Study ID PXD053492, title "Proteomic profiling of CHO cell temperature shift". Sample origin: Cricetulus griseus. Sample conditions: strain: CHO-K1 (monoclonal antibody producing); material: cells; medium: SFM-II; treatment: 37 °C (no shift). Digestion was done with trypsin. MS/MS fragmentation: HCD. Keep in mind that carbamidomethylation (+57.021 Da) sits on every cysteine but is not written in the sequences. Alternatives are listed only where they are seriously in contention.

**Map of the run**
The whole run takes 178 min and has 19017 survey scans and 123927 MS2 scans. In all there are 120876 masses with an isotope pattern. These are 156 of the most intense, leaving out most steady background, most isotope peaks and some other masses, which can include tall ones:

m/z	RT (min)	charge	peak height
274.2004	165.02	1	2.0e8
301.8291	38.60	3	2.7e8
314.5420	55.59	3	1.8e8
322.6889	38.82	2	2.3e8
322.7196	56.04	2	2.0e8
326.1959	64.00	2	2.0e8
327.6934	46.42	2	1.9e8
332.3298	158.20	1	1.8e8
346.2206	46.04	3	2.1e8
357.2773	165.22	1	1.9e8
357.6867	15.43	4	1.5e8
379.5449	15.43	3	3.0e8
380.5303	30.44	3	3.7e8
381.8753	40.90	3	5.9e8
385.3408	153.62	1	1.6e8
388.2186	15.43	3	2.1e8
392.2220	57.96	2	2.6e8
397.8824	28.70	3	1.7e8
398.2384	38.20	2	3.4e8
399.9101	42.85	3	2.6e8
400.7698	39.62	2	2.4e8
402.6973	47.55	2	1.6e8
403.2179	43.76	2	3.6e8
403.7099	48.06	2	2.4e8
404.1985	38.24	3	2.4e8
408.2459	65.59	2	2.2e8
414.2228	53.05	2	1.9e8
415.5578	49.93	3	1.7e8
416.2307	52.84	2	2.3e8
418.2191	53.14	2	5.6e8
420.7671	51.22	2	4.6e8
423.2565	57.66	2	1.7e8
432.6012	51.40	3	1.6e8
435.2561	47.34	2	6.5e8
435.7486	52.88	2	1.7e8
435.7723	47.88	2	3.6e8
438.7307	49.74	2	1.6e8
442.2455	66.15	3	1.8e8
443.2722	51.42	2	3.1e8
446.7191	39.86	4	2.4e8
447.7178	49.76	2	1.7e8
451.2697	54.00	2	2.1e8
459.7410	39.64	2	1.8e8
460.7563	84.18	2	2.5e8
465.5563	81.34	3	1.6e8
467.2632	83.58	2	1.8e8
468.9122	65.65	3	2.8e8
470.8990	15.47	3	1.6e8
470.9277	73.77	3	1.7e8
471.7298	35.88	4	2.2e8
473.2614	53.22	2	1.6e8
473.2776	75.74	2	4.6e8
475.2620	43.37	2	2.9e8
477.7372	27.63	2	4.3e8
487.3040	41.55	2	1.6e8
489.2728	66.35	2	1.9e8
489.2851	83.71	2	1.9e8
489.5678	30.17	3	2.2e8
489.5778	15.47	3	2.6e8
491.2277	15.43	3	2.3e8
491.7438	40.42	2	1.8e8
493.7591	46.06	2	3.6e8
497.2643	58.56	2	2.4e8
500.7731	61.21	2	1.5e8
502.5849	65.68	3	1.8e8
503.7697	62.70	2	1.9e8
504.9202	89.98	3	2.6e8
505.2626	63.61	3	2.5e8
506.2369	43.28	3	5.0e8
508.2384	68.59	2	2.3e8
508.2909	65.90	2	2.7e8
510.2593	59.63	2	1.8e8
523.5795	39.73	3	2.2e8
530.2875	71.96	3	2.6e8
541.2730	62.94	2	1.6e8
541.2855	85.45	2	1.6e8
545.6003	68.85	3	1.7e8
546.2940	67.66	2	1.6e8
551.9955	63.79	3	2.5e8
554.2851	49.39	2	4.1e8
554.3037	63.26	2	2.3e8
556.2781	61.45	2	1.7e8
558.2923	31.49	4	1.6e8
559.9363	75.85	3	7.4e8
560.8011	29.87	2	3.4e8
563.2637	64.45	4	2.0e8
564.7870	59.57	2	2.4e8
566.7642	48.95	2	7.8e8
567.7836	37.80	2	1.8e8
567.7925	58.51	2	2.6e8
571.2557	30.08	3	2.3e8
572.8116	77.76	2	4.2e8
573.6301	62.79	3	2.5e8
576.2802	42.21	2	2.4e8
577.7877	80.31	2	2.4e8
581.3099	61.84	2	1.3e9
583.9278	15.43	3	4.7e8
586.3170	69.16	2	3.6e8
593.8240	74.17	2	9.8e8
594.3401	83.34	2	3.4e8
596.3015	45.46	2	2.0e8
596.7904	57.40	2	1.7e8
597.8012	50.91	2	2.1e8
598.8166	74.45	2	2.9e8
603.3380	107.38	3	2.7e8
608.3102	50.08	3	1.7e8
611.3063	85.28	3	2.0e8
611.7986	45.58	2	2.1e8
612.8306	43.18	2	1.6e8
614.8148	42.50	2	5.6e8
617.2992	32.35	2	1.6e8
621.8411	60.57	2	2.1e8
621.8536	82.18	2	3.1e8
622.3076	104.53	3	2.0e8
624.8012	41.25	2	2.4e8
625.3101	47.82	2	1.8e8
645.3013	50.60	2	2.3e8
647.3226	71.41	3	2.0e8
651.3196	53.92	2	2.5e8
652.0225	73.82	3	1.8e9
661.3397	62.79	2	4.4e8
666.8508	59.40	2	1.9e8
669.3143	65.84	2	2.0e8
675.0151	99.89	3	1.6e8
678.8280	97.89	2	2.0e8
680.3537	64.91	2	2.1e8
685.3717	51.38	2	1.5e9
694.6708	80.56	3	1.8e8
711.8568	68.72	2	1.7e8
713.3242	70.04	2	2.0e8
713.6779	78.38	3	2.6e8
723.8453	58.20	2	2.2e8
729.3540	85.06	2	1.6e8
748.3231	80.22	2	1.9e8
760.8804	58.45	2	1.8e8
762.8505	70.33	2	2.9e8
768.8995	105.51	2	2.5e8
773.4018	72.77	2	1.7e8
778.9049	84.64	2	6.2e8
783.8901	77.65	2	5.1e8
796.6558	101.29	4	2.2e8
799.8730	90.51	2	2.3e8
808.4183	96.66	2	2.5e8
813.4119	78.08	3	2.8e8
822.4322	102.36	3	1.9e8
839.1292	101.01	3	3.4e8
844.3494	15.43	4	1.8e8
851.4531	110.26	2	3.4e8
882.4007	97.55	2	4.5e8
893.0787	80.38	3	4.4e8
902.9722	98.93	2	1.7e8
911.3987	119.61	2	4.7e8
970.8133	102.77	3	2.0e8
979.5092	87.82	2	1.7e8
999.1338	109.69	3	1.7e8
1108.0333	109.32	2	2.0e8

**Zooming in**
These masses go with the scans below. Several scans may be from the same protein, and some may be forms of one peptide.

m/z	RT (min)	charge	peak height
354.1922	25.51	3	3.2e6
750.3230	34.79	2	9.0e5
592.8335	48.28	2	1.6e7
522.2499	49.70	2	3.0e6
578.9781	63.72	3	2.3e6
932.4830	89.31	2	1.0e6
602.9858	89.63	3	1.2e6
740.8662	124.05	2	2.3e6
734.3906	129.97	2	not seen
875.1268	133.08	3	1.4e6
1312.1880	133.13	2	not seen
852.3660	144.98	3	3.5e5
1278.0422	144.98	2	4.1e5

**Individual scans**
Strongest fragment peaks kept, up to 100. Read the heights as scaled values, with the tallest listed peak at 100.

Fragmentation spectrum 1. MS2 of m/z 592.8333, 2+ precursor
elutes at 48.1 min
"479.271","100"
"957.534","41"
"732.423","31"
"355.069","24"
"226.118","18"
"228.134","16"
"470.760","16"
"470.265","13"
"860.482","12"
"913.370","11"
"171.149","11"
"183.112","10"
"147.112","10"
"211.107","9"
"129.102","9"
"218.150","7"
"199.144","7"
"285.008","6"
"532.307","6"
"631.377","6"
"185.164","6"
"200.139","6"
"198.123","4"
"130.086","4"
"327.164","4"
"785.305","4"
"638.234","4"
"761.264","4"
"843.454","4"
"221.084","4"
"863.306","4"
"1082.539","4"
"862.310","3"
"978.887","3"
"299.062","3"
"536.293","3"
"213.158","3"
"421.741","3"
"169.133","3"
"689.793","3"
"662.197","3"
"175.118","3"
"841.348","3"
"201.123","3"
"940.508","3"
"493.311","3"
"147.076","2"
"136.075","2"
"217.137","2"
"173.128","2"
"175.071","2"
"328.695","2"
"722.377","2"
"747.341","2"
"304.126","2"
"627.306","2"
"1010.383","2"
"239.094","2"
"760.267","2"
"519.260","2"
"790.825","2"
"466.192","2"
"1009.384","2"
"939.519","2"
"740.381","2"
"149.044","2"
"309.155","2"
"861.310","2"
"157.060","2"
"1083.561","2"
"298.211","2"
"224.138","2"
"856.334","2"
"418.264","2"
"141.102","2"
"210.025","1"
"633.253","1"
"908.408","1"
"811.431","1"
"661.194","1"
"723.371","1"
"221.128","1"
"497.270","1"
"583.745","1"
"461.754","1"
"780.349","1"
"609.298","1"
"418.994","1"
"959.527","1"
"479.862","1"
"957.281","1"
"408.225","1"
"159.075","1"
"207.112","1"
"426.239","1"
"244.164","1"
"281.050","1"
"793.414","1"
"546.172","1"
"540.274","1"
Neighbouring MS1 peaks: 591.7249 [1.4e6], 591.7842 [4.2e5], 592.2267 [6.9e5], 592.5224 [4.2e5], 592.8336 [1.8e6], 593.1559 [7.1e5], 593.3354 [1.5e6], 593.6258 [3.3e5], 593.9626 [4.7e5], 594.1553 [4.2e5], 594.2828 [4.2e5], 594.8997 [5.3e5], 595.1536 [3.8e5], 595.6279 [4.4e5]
Top candidate: LNPQTVNSIAK (99%)
Fragment annotation:
- 129.102: y1-H2O
- 130.086: y1-NH3
- 147.112: y1
- 198.123: internal PQ-CO
- 200.139: a2
- 201.123: y2-NH3
- 211.107: b2-NH3
- 218.150: y2
- 226.118: internal PQ
- 228.134: b2
- 309.155: internal PQT-H2O
- 327.164: internal PQT
- 418.264: y4
- 421.741: y8-H2O^2+
- 470.265: y9-H2O^2+
- 470.760: y9-NH3^2+
- 479.271: y9^2+
- 532.307: y5
- 536.293: y10^2+
- 540.274: internal PQTVN
- 627.306: internal PQTVNS
- 631.377: y6
- 732.423: y7
- 843.454: y8-NH3
- 860.482: y8
- 939.519: y9-H2O
- 940.508: y9-NH3
- 957.534: y9

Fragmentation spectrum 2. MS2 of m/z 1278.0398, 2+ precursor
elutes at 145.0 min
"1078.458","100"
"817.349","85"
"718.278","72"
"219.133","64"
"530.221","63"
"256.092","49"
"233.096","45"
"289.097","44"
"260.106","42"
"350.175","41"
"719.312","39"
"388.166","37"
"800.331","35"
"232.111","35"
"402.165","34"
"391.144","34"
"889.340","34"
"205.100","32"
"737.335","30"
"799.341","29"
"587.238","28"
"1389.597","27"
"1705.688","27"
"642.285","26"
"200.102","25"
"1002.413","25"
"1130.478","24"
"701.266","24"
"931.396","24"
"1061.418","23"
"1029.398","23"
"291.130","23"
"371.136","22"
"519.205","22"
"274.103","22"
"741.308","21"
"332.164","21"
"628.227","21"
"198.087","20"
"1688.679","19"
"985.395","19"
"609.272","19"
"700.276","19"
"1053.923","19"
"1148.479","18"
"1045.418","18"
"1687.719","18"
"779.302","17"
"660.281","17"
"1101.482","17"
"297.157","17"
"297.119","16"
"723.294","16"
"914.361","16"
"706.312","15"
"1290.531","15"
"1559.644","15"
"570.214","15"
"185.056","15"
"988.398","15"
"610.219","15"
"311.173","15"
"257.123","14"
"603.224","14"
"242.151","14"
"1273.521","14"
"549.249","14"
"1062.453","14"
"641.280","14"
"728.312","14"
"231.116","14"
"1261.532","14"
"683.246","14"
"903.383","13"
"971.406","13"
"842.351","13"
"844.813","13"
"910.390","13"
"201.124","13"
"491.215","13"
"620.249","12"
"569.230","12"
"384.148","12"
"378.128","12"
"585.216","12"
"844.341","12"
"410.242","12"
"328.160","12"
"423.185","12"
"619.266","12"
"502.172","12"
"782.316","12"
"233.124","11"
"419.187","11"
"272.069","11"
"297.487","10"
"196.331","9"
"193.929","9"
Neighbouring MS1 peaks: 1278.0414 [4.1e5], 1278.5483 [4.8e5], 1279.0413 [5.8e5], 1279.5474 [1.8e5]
Top candidate: DSAQQGMVNFSYDDFIQCVMTV (99%)
Fragment annotation:
- 185.056: b2-H2O
- 200.102: internal AQ
- 201.124: y2-H2O
- 205.100: internal MT-CO
- 219.133: y2
- 231.116: internal MV
- 232.111: internal CV-CO
- 233.096: internal MT
- 242.151: internal IQ
- 256.092: b3-H2O
- 257.123: internal QQ
- 260.106: internal CV
- 274.103: b3
- 289.097: internal QC
- 328.160: internal AQQ
- 332.164: y3-H2O
- 350.175: y3
- 378.128: internal DDF
- 384.148: b4-H2O
- 388.166: internal QCV
- 391.144: internal CVM
- 402.165: b4
- 491.215: internal DDFI
- 519.205: internal QCVM
- 530.221: b5
- 549.249: internal FIQC
- 569.230: b6-H2O
- 570.214: b6-NH3
- 587.238: b6
- 609.272: y5
- 700.276: b7-H2O
- 701.266: b7-NH3
- 718.278: b7
- 719.312: y6-H2O
- 737.335: y6
- 799.341: b8-H2O
- 800.331: b8-NH3
- 817.349: b8
- 914.361: b9-NH3
- 931.396: b9
- 1061.418: b10-NH3
- 1078.458: b10
- 1148.479: b11-NH3
- 1688.679: b15-NH3
- 1705.688: b15

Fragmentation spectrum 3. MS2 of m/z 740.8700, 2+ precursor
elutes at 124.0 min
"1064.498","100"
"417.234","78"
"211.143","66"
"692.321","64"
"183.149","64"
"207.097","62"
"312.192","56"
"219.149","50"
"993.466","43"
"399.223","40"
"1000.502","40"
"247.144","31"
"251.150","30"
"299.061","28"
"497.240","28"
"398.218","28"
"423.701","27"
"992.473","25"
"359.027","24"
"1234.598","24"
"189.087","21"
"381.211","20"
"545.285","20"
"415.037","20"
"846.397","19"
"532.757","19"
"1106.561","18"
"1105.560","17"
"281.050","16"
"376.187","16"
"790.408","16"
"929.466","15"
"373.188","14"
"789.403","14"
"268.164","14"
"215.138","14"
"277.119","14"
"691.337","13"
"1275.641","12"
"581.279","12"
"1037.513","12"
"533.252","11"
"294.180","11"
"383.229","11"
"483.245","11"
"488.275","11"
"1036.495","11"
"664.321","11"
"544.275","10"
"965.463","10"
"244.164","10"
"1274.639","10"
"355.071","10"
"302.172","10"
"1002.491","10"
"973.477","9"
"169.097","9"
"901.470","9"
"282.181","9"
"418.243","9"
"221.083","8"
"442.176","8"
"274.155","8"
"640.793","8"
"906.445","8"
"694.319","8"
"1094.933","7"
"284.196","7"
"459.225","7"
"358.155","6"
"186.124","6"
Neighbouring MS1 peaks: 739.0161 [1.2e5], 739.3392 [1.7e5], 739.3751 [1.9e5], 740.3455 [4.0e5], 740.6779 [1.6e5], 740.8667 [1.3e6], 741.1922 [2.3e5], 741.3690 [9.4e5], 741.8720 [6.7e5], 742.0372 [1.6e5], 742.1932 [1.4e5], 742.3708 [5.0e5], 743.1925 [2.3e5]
Top candidate: VFELSDVFYFSK (90%)
Fragment annotation:
- 219.149: a2
- 247.144: b2
- 376.187: b3
- 381.211: y3
- 544.275: y4
- 691.337: b6
- 790.408: b7
- 992.473: y8
- 1105.560: y9
- 1106.561: y9 isotope
- 1234.598: y10

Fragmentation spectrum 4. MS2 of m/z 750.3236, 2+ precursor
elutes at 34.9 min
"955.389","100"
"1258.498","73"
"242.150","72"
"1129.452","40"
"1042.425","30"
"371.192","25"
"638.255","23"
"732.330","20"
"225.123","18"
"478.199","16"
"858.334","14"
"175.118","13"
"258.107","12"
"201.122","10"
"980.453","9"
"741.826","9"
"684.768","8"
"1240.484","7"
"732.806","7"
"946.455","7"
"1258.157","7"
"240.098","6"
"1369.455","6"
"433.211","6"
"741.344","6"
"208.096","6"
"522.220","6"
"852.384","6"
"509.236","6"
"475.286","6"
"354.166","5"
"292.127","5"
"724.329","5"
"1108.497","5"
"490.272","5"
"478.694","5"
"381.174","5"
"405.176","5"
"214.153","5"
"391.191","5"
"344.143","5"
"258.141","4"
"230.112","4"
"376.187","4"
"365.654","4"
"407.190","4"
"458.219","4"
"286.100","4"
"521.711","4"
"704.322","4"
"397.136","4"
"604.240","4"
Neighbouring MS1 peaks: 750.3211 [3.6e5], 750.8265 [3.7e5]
Top candidate: LQESSPGYSCSER (99%)
Fragment annotation:
- 175.118: y1
- 214.153: a2
- 225.123: b2-NH3
- 230.112: internal QE-CO
- 240.098: internal QE-H2O
- 242.150: b2
- 258.107: internal QE
- 354.166: b3-NH3
- 371.192: b3
- 391.191: y3
- 405.176: internal SPGY
- 458.219: b4
- 478.199: y8^2+
- 521.711: y9^2+
- 638.255: y5
- 684.768: y12-H2O^2+
- 858.334: y7
- 955.389: y8
- 1042.425: y9
- 1129.452: y10
- 1240.484: y11-H2O
- 1258.498: y11

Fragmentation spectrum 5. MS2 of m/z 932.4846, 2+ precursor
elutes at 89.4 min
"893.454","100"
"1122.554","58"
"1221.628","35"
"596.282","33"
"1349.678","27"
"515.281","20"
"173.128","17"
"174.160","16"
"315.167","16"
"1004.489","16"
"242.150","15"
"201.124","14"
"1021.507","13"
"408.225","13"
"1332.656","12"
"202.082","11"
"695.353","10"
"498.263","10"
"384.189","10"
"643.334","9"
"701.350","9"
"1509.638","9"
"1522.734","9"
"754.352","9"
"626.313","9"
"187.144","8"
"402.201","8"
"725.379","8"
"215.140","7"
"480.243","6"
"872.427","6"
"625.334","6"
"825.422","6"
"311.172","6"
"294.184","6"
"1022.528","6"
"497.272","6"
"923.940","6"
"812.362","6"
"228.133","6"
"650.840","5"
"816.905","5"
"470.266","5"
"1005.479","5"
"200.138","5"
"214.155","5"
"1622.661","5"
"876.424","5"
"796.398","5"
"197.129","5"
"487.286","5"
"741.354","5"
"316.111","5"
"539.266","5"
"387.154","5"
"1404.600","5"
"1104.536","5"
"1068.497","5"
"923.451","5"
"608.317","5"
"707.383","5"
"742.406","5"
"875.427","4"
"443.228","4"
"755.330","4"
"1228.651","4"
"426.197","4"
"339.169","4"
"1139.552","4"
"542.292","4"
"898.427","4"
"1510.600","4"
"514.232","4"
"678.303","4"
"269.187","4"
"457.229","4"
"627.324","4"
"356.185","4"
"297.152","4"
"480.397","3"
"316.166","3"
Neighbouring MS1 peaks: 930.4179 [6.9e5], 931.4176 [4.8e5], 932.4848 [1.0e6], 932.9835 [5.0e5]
Top candidate: SLSNLQVTQPTVGMNFK (98%)
Fragment annotation:
- 173.128: a2
- 200.138: internal NL-CO
- 201.124: b2
- 202.082: internal SN
- 214.155: internal LQ-CO
- 228.133: internal NL
- 242.150: internal LQ
- 294.184: y2
- 297.152: internal LSN-H2O
- 315.167: internal LSN
- 384.189: b4-H2O
- 402.201: b4
- 408.225: y3
- 487.286: a5
- 497.272: b5-H2O
- 498.263: b5-NH3
- 515.281: b5
- 539.266: y4
- 596.282: y5
- 625.334: b6-H2O
- 626.313: b6-NH3
- 643.334: b6
- 695.353: y6
- 725.379: b7-NH3
- 742.406: b7
- 796.398: y7
- 875.427: y8-H2O
- 876.424: y8-NH3
- 893.454: y8
- 1004.489: y9-NH3
- 1021.507: y9
- 1104.536: y10-H2O
- 1122.554: y10
- 1221.628: y11
- 1332.656: y12-NH3
- 1349.678: y12

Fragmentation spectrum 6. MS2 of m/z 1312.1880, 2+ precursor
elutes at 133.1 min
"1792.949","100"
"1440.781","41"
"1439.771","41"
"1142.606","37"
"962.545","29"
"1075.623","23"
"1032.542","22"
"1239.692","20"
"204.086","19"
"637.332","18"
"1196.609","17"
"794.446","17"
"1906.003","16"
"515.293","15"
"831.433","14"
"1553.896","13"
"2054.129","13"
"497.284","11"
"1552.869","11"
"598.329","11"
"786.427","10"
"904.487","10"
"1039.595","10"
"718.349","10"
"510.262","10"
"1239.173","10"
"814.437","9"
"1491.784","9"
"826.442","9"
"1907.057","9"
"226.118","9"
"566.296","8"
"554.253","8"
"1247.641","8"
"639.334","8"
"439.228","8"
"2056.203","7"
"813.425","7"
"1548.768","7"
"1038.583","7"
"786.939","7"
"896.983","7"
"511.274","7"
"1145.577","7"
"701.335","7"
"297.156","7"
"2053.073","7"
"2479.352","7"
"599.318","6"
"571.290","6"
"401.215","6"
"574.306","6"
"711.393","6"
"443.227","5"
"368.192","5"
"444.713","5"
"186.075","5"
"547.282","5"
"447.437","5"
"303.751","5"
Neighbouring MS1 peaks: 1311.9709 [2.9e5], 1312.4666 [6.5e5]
Top candidate: TGVNAQFLPGFLMGDLPAPVTPQPR (90%)
Fragment annotation:
- 443.227: b5
- 497.284: y4
- 554.253: b6-NH3
- 571.290: b6
- 598.329: y5
- 701.335: b7-NH3
- 718.349: b7
- 794.446: y7
- 813.425: b8-H2O
- 831.433: b8
- 896.983: y17^2+
- 962.545: y9
- 1075.623: y10
- 1491.784: y14
- 1548.768: b15
- 1792.949: y17
- 1906.003: y18
- 2053.073: y19

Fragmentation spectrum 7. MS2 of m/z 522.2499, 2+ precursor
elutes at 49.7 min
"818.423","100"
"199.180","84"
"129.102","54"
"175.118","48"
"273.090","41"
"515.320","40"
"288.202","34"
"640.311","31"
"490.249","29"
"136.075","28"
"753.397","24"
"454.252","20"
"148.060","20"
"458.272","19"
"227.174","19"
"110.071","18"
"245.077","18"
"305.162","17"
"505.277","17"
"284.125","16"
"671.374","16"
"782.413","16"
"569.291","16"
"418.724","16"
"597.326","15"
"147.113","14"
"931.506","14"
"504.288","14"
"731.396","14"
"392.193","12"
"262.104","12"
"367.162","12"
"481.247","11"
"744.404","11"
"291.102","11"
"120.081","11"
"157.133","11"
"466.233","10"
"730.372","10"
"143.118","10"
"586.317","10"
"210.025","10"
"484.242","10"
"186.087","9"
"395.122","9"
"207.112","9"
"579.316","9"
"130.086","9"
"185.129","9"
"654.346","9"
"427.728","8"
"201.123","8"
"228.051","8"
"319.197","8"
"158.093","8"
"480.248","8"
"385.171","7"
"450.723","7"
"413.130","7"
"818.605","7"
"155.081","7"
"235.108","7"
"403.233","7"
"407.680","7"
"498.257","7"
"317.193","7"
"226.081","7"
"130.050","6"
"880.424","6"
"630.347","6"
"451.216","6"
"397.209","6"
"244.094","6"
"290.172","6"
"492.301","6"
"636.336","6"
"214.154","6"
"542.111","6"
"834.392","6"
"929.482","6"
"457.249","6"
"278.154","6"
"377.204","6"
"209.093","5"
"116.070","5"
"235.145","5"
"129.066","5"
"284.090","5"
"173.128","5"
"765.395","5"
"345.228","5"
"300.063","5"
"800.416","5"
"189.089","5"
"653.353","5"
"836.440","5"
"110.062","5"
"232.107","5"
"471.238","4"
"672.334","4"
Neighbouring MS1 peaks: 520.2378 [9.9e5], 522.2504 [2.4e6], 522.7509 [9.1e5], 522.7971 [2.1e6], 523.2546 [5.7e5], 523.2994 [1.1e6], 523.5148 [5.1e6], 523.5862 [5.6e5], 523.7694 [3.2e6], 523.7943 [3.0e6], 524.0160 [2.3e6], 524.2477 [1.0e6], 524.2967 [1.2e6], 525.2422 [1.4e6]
Top candidate: LPGETVGQNE (90%)
Fragment annotation:
- 130.050: y1-H2O
- 148.060: y1
- 244.094: y2-H2O
- 245.077: y2-NH3
- 262.104: y2
- 397.209: b4
- 480.248: b5-H2O
- 498.257: b5
- 579.316: b6-H2O
- 597.326: b6
- 636.336: b7-H2O
- 654.346: b7
- 782.413: b8

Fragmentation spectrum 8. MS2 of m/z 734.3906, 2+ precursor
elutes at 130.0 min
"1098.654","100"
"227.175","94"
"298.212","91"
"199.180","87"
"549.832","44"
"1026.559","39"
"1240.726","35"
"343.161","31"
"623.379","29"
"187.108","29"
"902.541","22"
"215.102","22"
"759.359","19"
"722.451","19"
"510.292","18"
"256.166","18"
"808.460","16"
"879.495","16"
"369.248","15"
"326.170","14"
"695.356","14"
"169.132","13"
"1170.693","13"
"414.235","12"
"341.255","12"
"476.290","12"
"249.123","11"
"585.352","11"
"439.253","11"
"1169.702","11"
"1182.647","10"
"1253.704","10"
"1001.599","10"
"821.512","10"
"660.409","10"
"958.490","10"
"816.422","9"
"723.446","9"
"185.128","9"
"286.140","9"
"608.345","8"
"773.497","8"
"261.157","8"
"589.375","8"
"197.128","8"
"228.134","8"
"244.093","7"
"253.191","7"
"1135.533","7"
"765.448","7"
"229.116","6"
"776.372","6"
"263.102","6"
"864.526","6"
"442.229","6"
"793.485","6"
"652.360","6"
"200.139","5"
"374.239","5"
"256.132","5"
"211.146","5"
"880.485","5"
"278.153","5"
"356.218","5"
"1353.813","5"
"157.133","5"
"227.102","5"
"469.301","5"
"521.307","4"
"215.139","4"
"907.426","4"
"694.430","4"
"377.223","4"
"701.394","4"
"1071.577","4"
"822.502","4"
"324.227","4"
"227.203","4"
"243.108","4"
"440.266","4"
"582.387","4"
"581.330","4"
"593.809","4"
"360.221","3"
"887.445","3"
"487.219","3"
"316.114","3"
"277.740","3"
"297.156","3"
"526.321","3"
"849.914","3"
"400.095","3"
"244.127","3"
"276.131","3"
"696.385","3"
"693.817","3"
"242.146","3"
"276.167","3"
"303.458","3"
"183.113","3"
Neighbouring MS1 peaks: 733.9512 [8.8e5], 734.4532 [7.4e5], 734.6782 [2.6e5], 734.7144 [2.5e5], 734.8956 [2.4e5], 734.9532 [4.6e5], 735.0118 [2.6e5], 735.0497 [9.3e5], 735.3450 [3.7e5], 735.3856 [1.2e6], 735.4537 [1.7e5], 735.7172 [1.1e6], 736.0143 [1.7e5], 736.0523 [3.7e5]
Top candidate: DVAGVFALSSFLNK (99%)
Fragment annotation:
- 187.108: a2
- 215.102: b2
- 244.127: y2-NH3
- 261.157: y2
- 286.140: b3
- 343.161: b4
- 374.239: y3
- 414.235: a5
- 442.229: b5
- 521.307: y4
- 608.345: y5
- 808.460: y7
- 879.495: y8
- 1026.559: y9
- 1182.647: y11
- 1253.704: y12
Probable second peptide in the scan: ILAAPVELALVVMK (2+), giving b2 227.175, y2 278.153, b3 298.212, b4 369.248, y3 377.223, y4 476.290, y5 589.375, y6 660.409, y7 773.497, y8 902.541, y9 1001.599, y10 1098.654, y11 1169.702, y12 1240.726, y13 1353.813

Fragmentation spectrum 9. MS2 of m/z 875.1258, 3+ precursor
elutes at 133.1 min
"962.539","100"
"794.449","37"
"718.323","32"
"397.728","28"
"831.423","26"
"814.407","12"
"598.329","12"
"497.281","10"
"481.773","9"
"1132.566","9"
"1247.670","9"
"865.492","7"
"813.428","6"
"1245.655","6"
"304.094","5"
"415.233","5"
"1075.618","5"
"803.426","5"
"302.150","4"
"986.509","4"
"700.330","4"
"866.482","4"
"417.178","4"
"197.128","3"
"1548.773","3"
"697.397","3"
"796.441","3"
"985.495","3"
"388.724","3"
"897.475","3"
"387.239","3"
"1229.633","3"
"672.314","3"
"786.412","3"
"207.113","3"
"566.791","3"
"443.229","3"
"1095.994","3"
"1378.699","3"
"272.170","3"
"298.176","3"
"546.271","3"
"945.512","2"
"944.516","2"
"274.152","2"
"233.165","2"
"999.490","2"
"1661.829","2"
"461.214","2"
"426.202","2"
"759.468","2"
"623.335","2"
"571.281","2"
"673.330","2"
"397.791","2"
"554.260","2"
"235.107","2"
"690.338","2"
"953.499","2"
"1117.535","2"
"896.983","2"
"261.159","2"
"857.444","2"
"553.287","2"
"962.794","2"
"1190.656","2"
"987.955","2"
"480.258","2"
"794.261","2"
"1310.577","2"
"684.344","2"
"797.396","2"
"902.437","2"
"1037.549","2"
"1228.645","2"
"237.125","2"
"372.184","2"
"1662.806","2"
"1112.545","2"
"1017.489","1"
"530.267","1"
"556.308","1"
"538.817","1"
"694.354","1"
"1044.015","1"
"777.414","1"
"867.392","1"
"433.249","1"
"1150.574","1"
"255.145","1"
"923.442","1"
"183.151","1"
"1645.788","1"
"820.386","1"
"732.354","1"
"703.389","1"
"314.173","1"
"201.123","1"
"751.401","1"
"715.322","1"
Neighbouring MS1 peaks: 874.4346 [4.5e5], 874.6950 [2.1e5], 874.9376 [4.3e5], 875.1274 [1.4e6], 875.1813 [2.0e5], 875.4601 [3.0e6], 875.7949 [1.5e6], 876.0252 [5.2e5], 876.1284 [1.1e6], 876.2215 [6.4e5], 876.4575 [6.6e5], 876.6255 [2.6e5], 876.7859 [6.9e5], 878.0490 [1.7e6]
The same neutral mass as scan 6, at another charge and at about the same time. The peaks in common include that scan's b8, b15, y4, y5, y7, y9, y10 and y17^2+.
Top candidate: TGVNAQFLPGFLMGDLPAPVTPQPR (99%)
Fragment annotation:
- 197.128: internal PV
- 201.123: internal VT
- 233.165: internal FL-CO
- 255.145: y2-NH3
- 261.159: internal FL
- 272.170: y2
- 298.176: internal PVT
- 302.150: internal PGF
- 304.094: internal MGD
- 372.184: b4
- 388.724: y7-H2O^2+
- 397.728: y7^2+
- 415.233: internal FLPG
- 417.178: internal LMGD
- 426.202: b5-NH3
- 433.249: y8^2+
- 443.229: b5
- 461.214: internal NAQF
- 480.258: y4-NH3
- 481.773: y9^2+
- 497.281: y4
- 546.271: internal PGFLM
- 554.260: b6-NH3
- 571.281: b6
- 598.329: y5
- 697.397: y6
- 700.330: b7-H2O
- 777.414: y7-NH3
- 794.449: y7
- 813.428: b8-H2O
- 814.407: b8-NH3
- 831.423: b8
- 865.492: y8
- 896.983: y17^2+
- 944.516: y9-H2O
- 945.512: y9-NH3
- 953.499: y18^2+
- 962.539: y9
- 985.495: b10
- 1075.618: y10
- 1132.566: b11
- 1190.656: y11
- 1228.645: b12-NH3
- 1245.655: b12
- 1247.670: y12
- 1378.699: y13
- 1548.773: b15
- 1661.829: b16

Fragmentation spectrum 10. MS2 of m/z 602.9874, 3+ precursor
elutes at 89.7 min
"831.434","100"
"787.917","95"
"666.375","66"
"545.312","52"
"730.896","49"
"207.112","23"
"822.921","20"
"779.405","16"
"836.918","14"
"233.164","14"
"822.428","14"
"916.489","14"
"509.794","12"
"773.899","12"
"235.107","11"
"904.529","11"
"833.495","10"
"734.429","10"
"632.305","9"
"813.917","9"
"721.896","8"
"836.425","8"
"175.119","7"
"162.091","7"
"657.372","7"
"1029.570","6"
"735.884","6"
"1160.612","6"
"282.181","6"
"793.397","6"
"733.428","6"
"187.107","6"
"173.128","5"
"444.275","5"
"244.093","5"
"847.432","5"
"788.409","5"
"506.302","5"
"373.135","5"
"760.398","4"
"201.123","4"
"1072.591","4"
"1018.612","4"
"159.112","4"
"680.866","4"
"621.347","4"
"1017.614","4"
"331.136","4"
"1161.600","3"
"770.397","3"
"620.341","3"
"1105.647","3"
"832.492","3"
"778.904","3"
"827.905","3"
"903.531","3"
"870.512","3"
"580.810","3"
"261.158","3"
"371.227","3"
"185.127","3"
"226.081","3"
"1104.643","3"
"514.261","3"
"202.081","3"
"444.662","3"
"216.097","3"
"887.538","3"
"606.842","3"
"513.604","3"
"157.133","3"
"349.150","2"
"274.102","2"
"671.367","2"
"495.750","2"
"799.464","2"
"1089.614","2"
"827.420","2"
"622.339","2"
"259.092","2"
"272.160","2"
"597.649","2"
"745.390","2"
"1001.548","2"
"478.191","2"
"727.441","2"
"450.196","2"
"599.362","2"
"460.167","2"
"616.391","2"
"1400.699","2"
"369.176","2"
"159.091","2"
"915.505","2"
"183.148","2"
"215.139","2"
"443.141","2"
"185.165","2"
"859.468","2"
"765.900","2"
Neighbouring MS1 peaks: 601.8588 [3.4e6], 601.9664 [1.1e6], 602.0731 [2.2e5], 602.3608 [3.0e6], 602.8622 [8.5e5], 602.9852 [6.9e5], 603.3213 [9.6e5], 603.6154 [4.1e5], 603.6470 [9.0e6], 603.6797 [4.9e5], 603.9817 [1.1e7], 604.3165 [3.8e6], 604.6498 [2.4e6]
Top candidate: IFGESIMIGVKPCIDK (90%)
Fragment annotation:
- 233.164: a2
- 261.158: b2
- 580.810: y10^2+
- 632.305: y5
- 680.866: y12^2+
- 745.390: y13^2+
- 760.398: y6
- 773.899: y14^2+
- 847.432: y15^2+
- 859.468: y7
- 916.489: y8
- 1029.570: y9
- 1160.612: y10
Probable second peptide in the scan: FSNEEIAMATVTALRR (3+), giving y1 175.119, b2 235.107, b3 349.150, b4 478.191, y5 616.391, y8 887.538, y10 1089.614

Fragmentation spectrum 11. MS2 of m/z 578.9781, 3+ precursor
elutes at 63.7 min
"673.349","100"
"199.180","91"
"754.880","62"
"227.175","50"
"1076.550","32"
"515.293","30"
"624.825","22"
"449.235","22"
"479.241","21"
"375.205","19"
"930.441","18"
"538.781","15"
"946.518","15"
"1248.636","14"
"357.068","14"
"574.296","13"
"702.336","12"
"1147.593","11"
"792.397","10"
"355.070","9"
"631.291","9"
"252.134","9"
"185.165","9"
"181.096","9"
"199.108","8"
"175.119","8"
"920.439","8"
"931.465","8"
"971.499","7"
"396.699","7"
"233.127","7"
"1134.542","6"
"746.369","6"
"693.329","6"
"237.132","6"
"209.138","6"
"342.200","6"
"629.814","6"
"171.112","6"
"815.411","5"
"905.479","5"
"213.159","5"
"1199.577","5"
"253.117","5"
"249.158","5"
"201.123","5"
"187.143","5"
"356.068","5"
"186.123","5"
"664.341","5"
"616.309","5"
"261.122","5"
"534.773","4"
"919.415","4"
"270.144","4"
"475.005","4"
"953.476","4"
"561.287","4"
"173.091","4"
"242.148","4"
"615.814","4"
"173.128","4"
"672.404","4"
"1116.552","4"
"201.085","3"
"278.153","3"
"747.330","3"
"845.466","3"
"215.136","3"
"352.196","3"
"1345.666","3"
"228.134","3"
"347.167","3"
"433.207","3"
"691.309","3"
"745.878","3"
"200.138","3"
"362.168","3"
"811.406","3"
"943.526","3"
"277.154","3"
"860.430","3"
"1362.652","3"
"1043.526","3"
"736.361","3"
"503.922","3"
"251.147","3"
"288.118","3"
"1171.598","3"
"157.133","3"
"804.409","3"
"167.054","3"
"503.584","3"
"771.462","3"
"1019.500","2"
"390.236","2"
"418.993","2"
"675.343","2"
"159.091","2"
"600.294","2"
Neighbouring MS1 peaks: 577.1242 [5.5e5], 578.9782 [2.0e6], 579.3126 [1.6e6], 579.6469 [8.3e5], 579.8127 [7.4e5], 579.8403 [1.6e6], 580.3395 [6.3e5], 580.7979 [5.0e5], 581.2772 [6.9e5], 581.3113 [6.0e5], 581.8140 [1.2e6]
Top candidate: IIYPTAPSRPYTPMK (99%)
Fragment annotation:
- 171.112: internal PT-CO
- 173.091: internal TA
- 181.096: internal PT-H2O
- 199.108: internal PT
- 199.180: a2
- 227.175: b2
- 249.158: internal IY-CO
- 252.134: internal PTA-H2O
- 261.122: y2-NH3
- 270.144: internal PTA
- 277.154: internal IY
- 278.153: y2
- 362.168: internal YPT
- 375.205: y3
- 390.236: b3
- 433.207: internal YPTA
- 449.235: y12^3+
- 538.781: y9^2+
- 574.296: y10^2+
- 615.814: y11-H2O^2+
- 616.309: y11-NH3^2+
- 624.825: y11^2+
- 664.341: y12-H2O^2+
- 673.349: y12^2+
- 736.361: y6
- 745.878: y13-H2O^2+
- 746.369: y13-NH3^2+
- 754.880: y13^2+
- 1076.550: y9
- 1147.593: y10
- 1248.636: y11

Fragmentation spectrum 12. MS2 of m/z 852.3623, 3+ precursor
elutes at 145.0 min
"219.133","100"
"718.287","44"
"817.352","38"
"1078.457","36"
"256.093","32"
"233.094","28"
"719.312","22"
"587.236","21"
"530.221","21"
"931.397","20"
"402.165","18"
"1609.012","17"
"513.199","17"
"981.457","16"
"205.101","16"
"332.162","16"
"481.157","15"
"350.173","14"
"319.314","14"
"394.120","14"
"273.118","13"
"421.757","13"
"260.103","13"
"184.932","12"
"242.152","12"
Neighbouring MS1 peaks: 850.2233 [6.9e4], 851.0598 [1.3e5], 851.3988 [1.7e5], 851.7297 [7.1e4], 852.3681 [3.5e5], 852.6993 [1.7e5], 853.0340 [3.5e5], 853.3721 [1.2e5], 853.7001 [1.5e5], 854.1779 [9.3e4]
Same neutral mass as scan 2, in a different charge state and at about the same time. Recurring here: that scan's b5, b6, b7, b8, b9, b10, y2 and y3.
Top candidate: DSAQQGMVNFSYDDFIQCVMTV (90%)
Fragment annotation:
- 205.101: internal MT-CO
- 219.133: y2
- 233.094: internal MT
- 242.152: internal IQ
- 256.093: b3-H2O
- 332.162: y3-H2O
- 350.173: y3
- 402.165: b4
- 481.157: internal SYDD
- 513.199: b5-NH3
- 530.221: b5
- 587.236: b6
- 718.287: b7
- 719.312: y6-H2O
- 817.352: b8
- 931.397: b9
- 1078.457: b10

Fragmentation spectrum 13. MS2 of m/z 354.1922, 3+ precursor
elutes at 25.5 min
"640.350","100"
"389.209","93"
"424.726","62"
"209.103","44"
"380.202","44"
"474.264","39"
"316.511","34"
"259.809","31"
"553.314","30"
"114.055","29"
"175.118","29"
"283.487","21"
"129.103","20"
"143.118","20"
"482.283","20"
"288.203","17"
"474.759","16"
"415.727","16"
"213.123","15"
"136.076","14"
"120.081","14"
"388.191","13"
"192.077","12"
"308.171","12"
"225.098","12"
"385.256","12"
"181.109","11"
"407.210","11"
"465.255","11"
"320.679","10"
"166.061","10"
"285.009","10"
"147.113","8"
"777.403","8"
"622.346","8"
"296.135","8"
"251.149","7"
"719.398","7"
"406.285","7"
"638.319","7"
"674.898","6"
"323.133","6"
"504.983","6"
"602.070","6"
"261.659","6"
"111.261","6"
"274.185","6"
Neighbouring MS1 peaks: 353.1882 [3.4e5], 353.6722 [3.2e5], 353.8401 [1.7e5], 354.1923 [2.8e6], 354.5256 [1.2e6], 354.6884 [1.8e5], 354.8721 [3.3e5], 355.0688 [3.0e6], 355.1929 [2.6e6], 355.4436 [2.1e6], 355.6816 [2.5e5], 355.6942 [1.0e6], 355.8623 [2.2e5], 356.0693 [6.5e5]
Top candidate: [Acetyl]-AVAHSAGHLR (99%)
Fragment annotation:
- 114.055: b1
- 175.118: y1
- 181.109: internal AH-CO
- 209.103: internal AH
- 213.123: b2
- 225.098: internal HS
- 251.149: internal HL
- 259.809: y7^3+
- 283.487: y8^3+
- 288.203: y2
- 296.135: internal AHS
- 308.171: internal VAH
- 316.511: y9^3+
- 320.679: y6^2+
- 380.202: y7-H2O^2+
- 389.209: y7^2+
- 415.727: y8-H2O^2+
- 424.726: y8^2+
- 465.255: y4-NH3
- 474.264: y9^2+
- 482.283: y4
- 553.314: y5
- 622.346: y6-H2O
- 640.350: y6
- 777.403: y7

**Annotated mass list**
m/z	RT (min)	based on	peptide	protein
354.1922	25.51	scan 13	[Acetyl]-AVAHSAGHLR	Lyplal1
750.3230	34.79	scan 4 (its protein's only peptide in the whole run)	LQESSPGYSCSER	Gpr180 (rests on one peptide)
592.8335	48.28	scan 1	LNPQTVNSIAK	SRI
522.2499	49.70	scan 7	LPGETVGQNE	Lyplal1
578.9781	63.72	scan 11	IIYPTAPSRPYTPMK	Lyplal1
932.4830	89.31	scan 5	SLSNLQVTQPTVGMNFK	RPS17
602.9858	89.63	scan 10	IFGESIMIGVKPCIDK	Nup35
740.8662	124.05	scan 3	VFELSDVFYFSK	Gpat3
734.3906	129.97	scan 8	DVAGVFALSSFLNK	Lyplal1
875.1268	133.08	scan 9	TGVNAQFLPGFLMGDLPAPVTPQPR	Nup35
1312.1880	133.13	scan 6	TGVNAQFLPGFLMGDLPAPVTPQPR	Nup35
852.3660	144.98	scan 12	DSAQQGMVNFSYDDFIQCVMTV	SRI
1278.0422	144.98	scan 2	DSAQQGMVNFSYDDFIQCVMTV	SRI

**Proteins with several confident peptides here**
- Scans 1, 2 and 12: 2 peptides of Sorcin (SRI, P05044). These scans cover residues 136-146 and 177-198 of its 198 residues.
- Scans 6, 9 and 10: 2 peptides of Nucleoporin NUP53 (Nup35, G3H8H1). These scans cover residues 28-52 and 230-245 of its 324 residues.
- Scans 7, 8, 11 and 13: 4 peptides of Lysophospholipase-like protein 1 (Lyplal1, A0A8C2QJB4). These scans cover residues 2-11, 57-71, 141-154 and 230-239 of its 239 residues.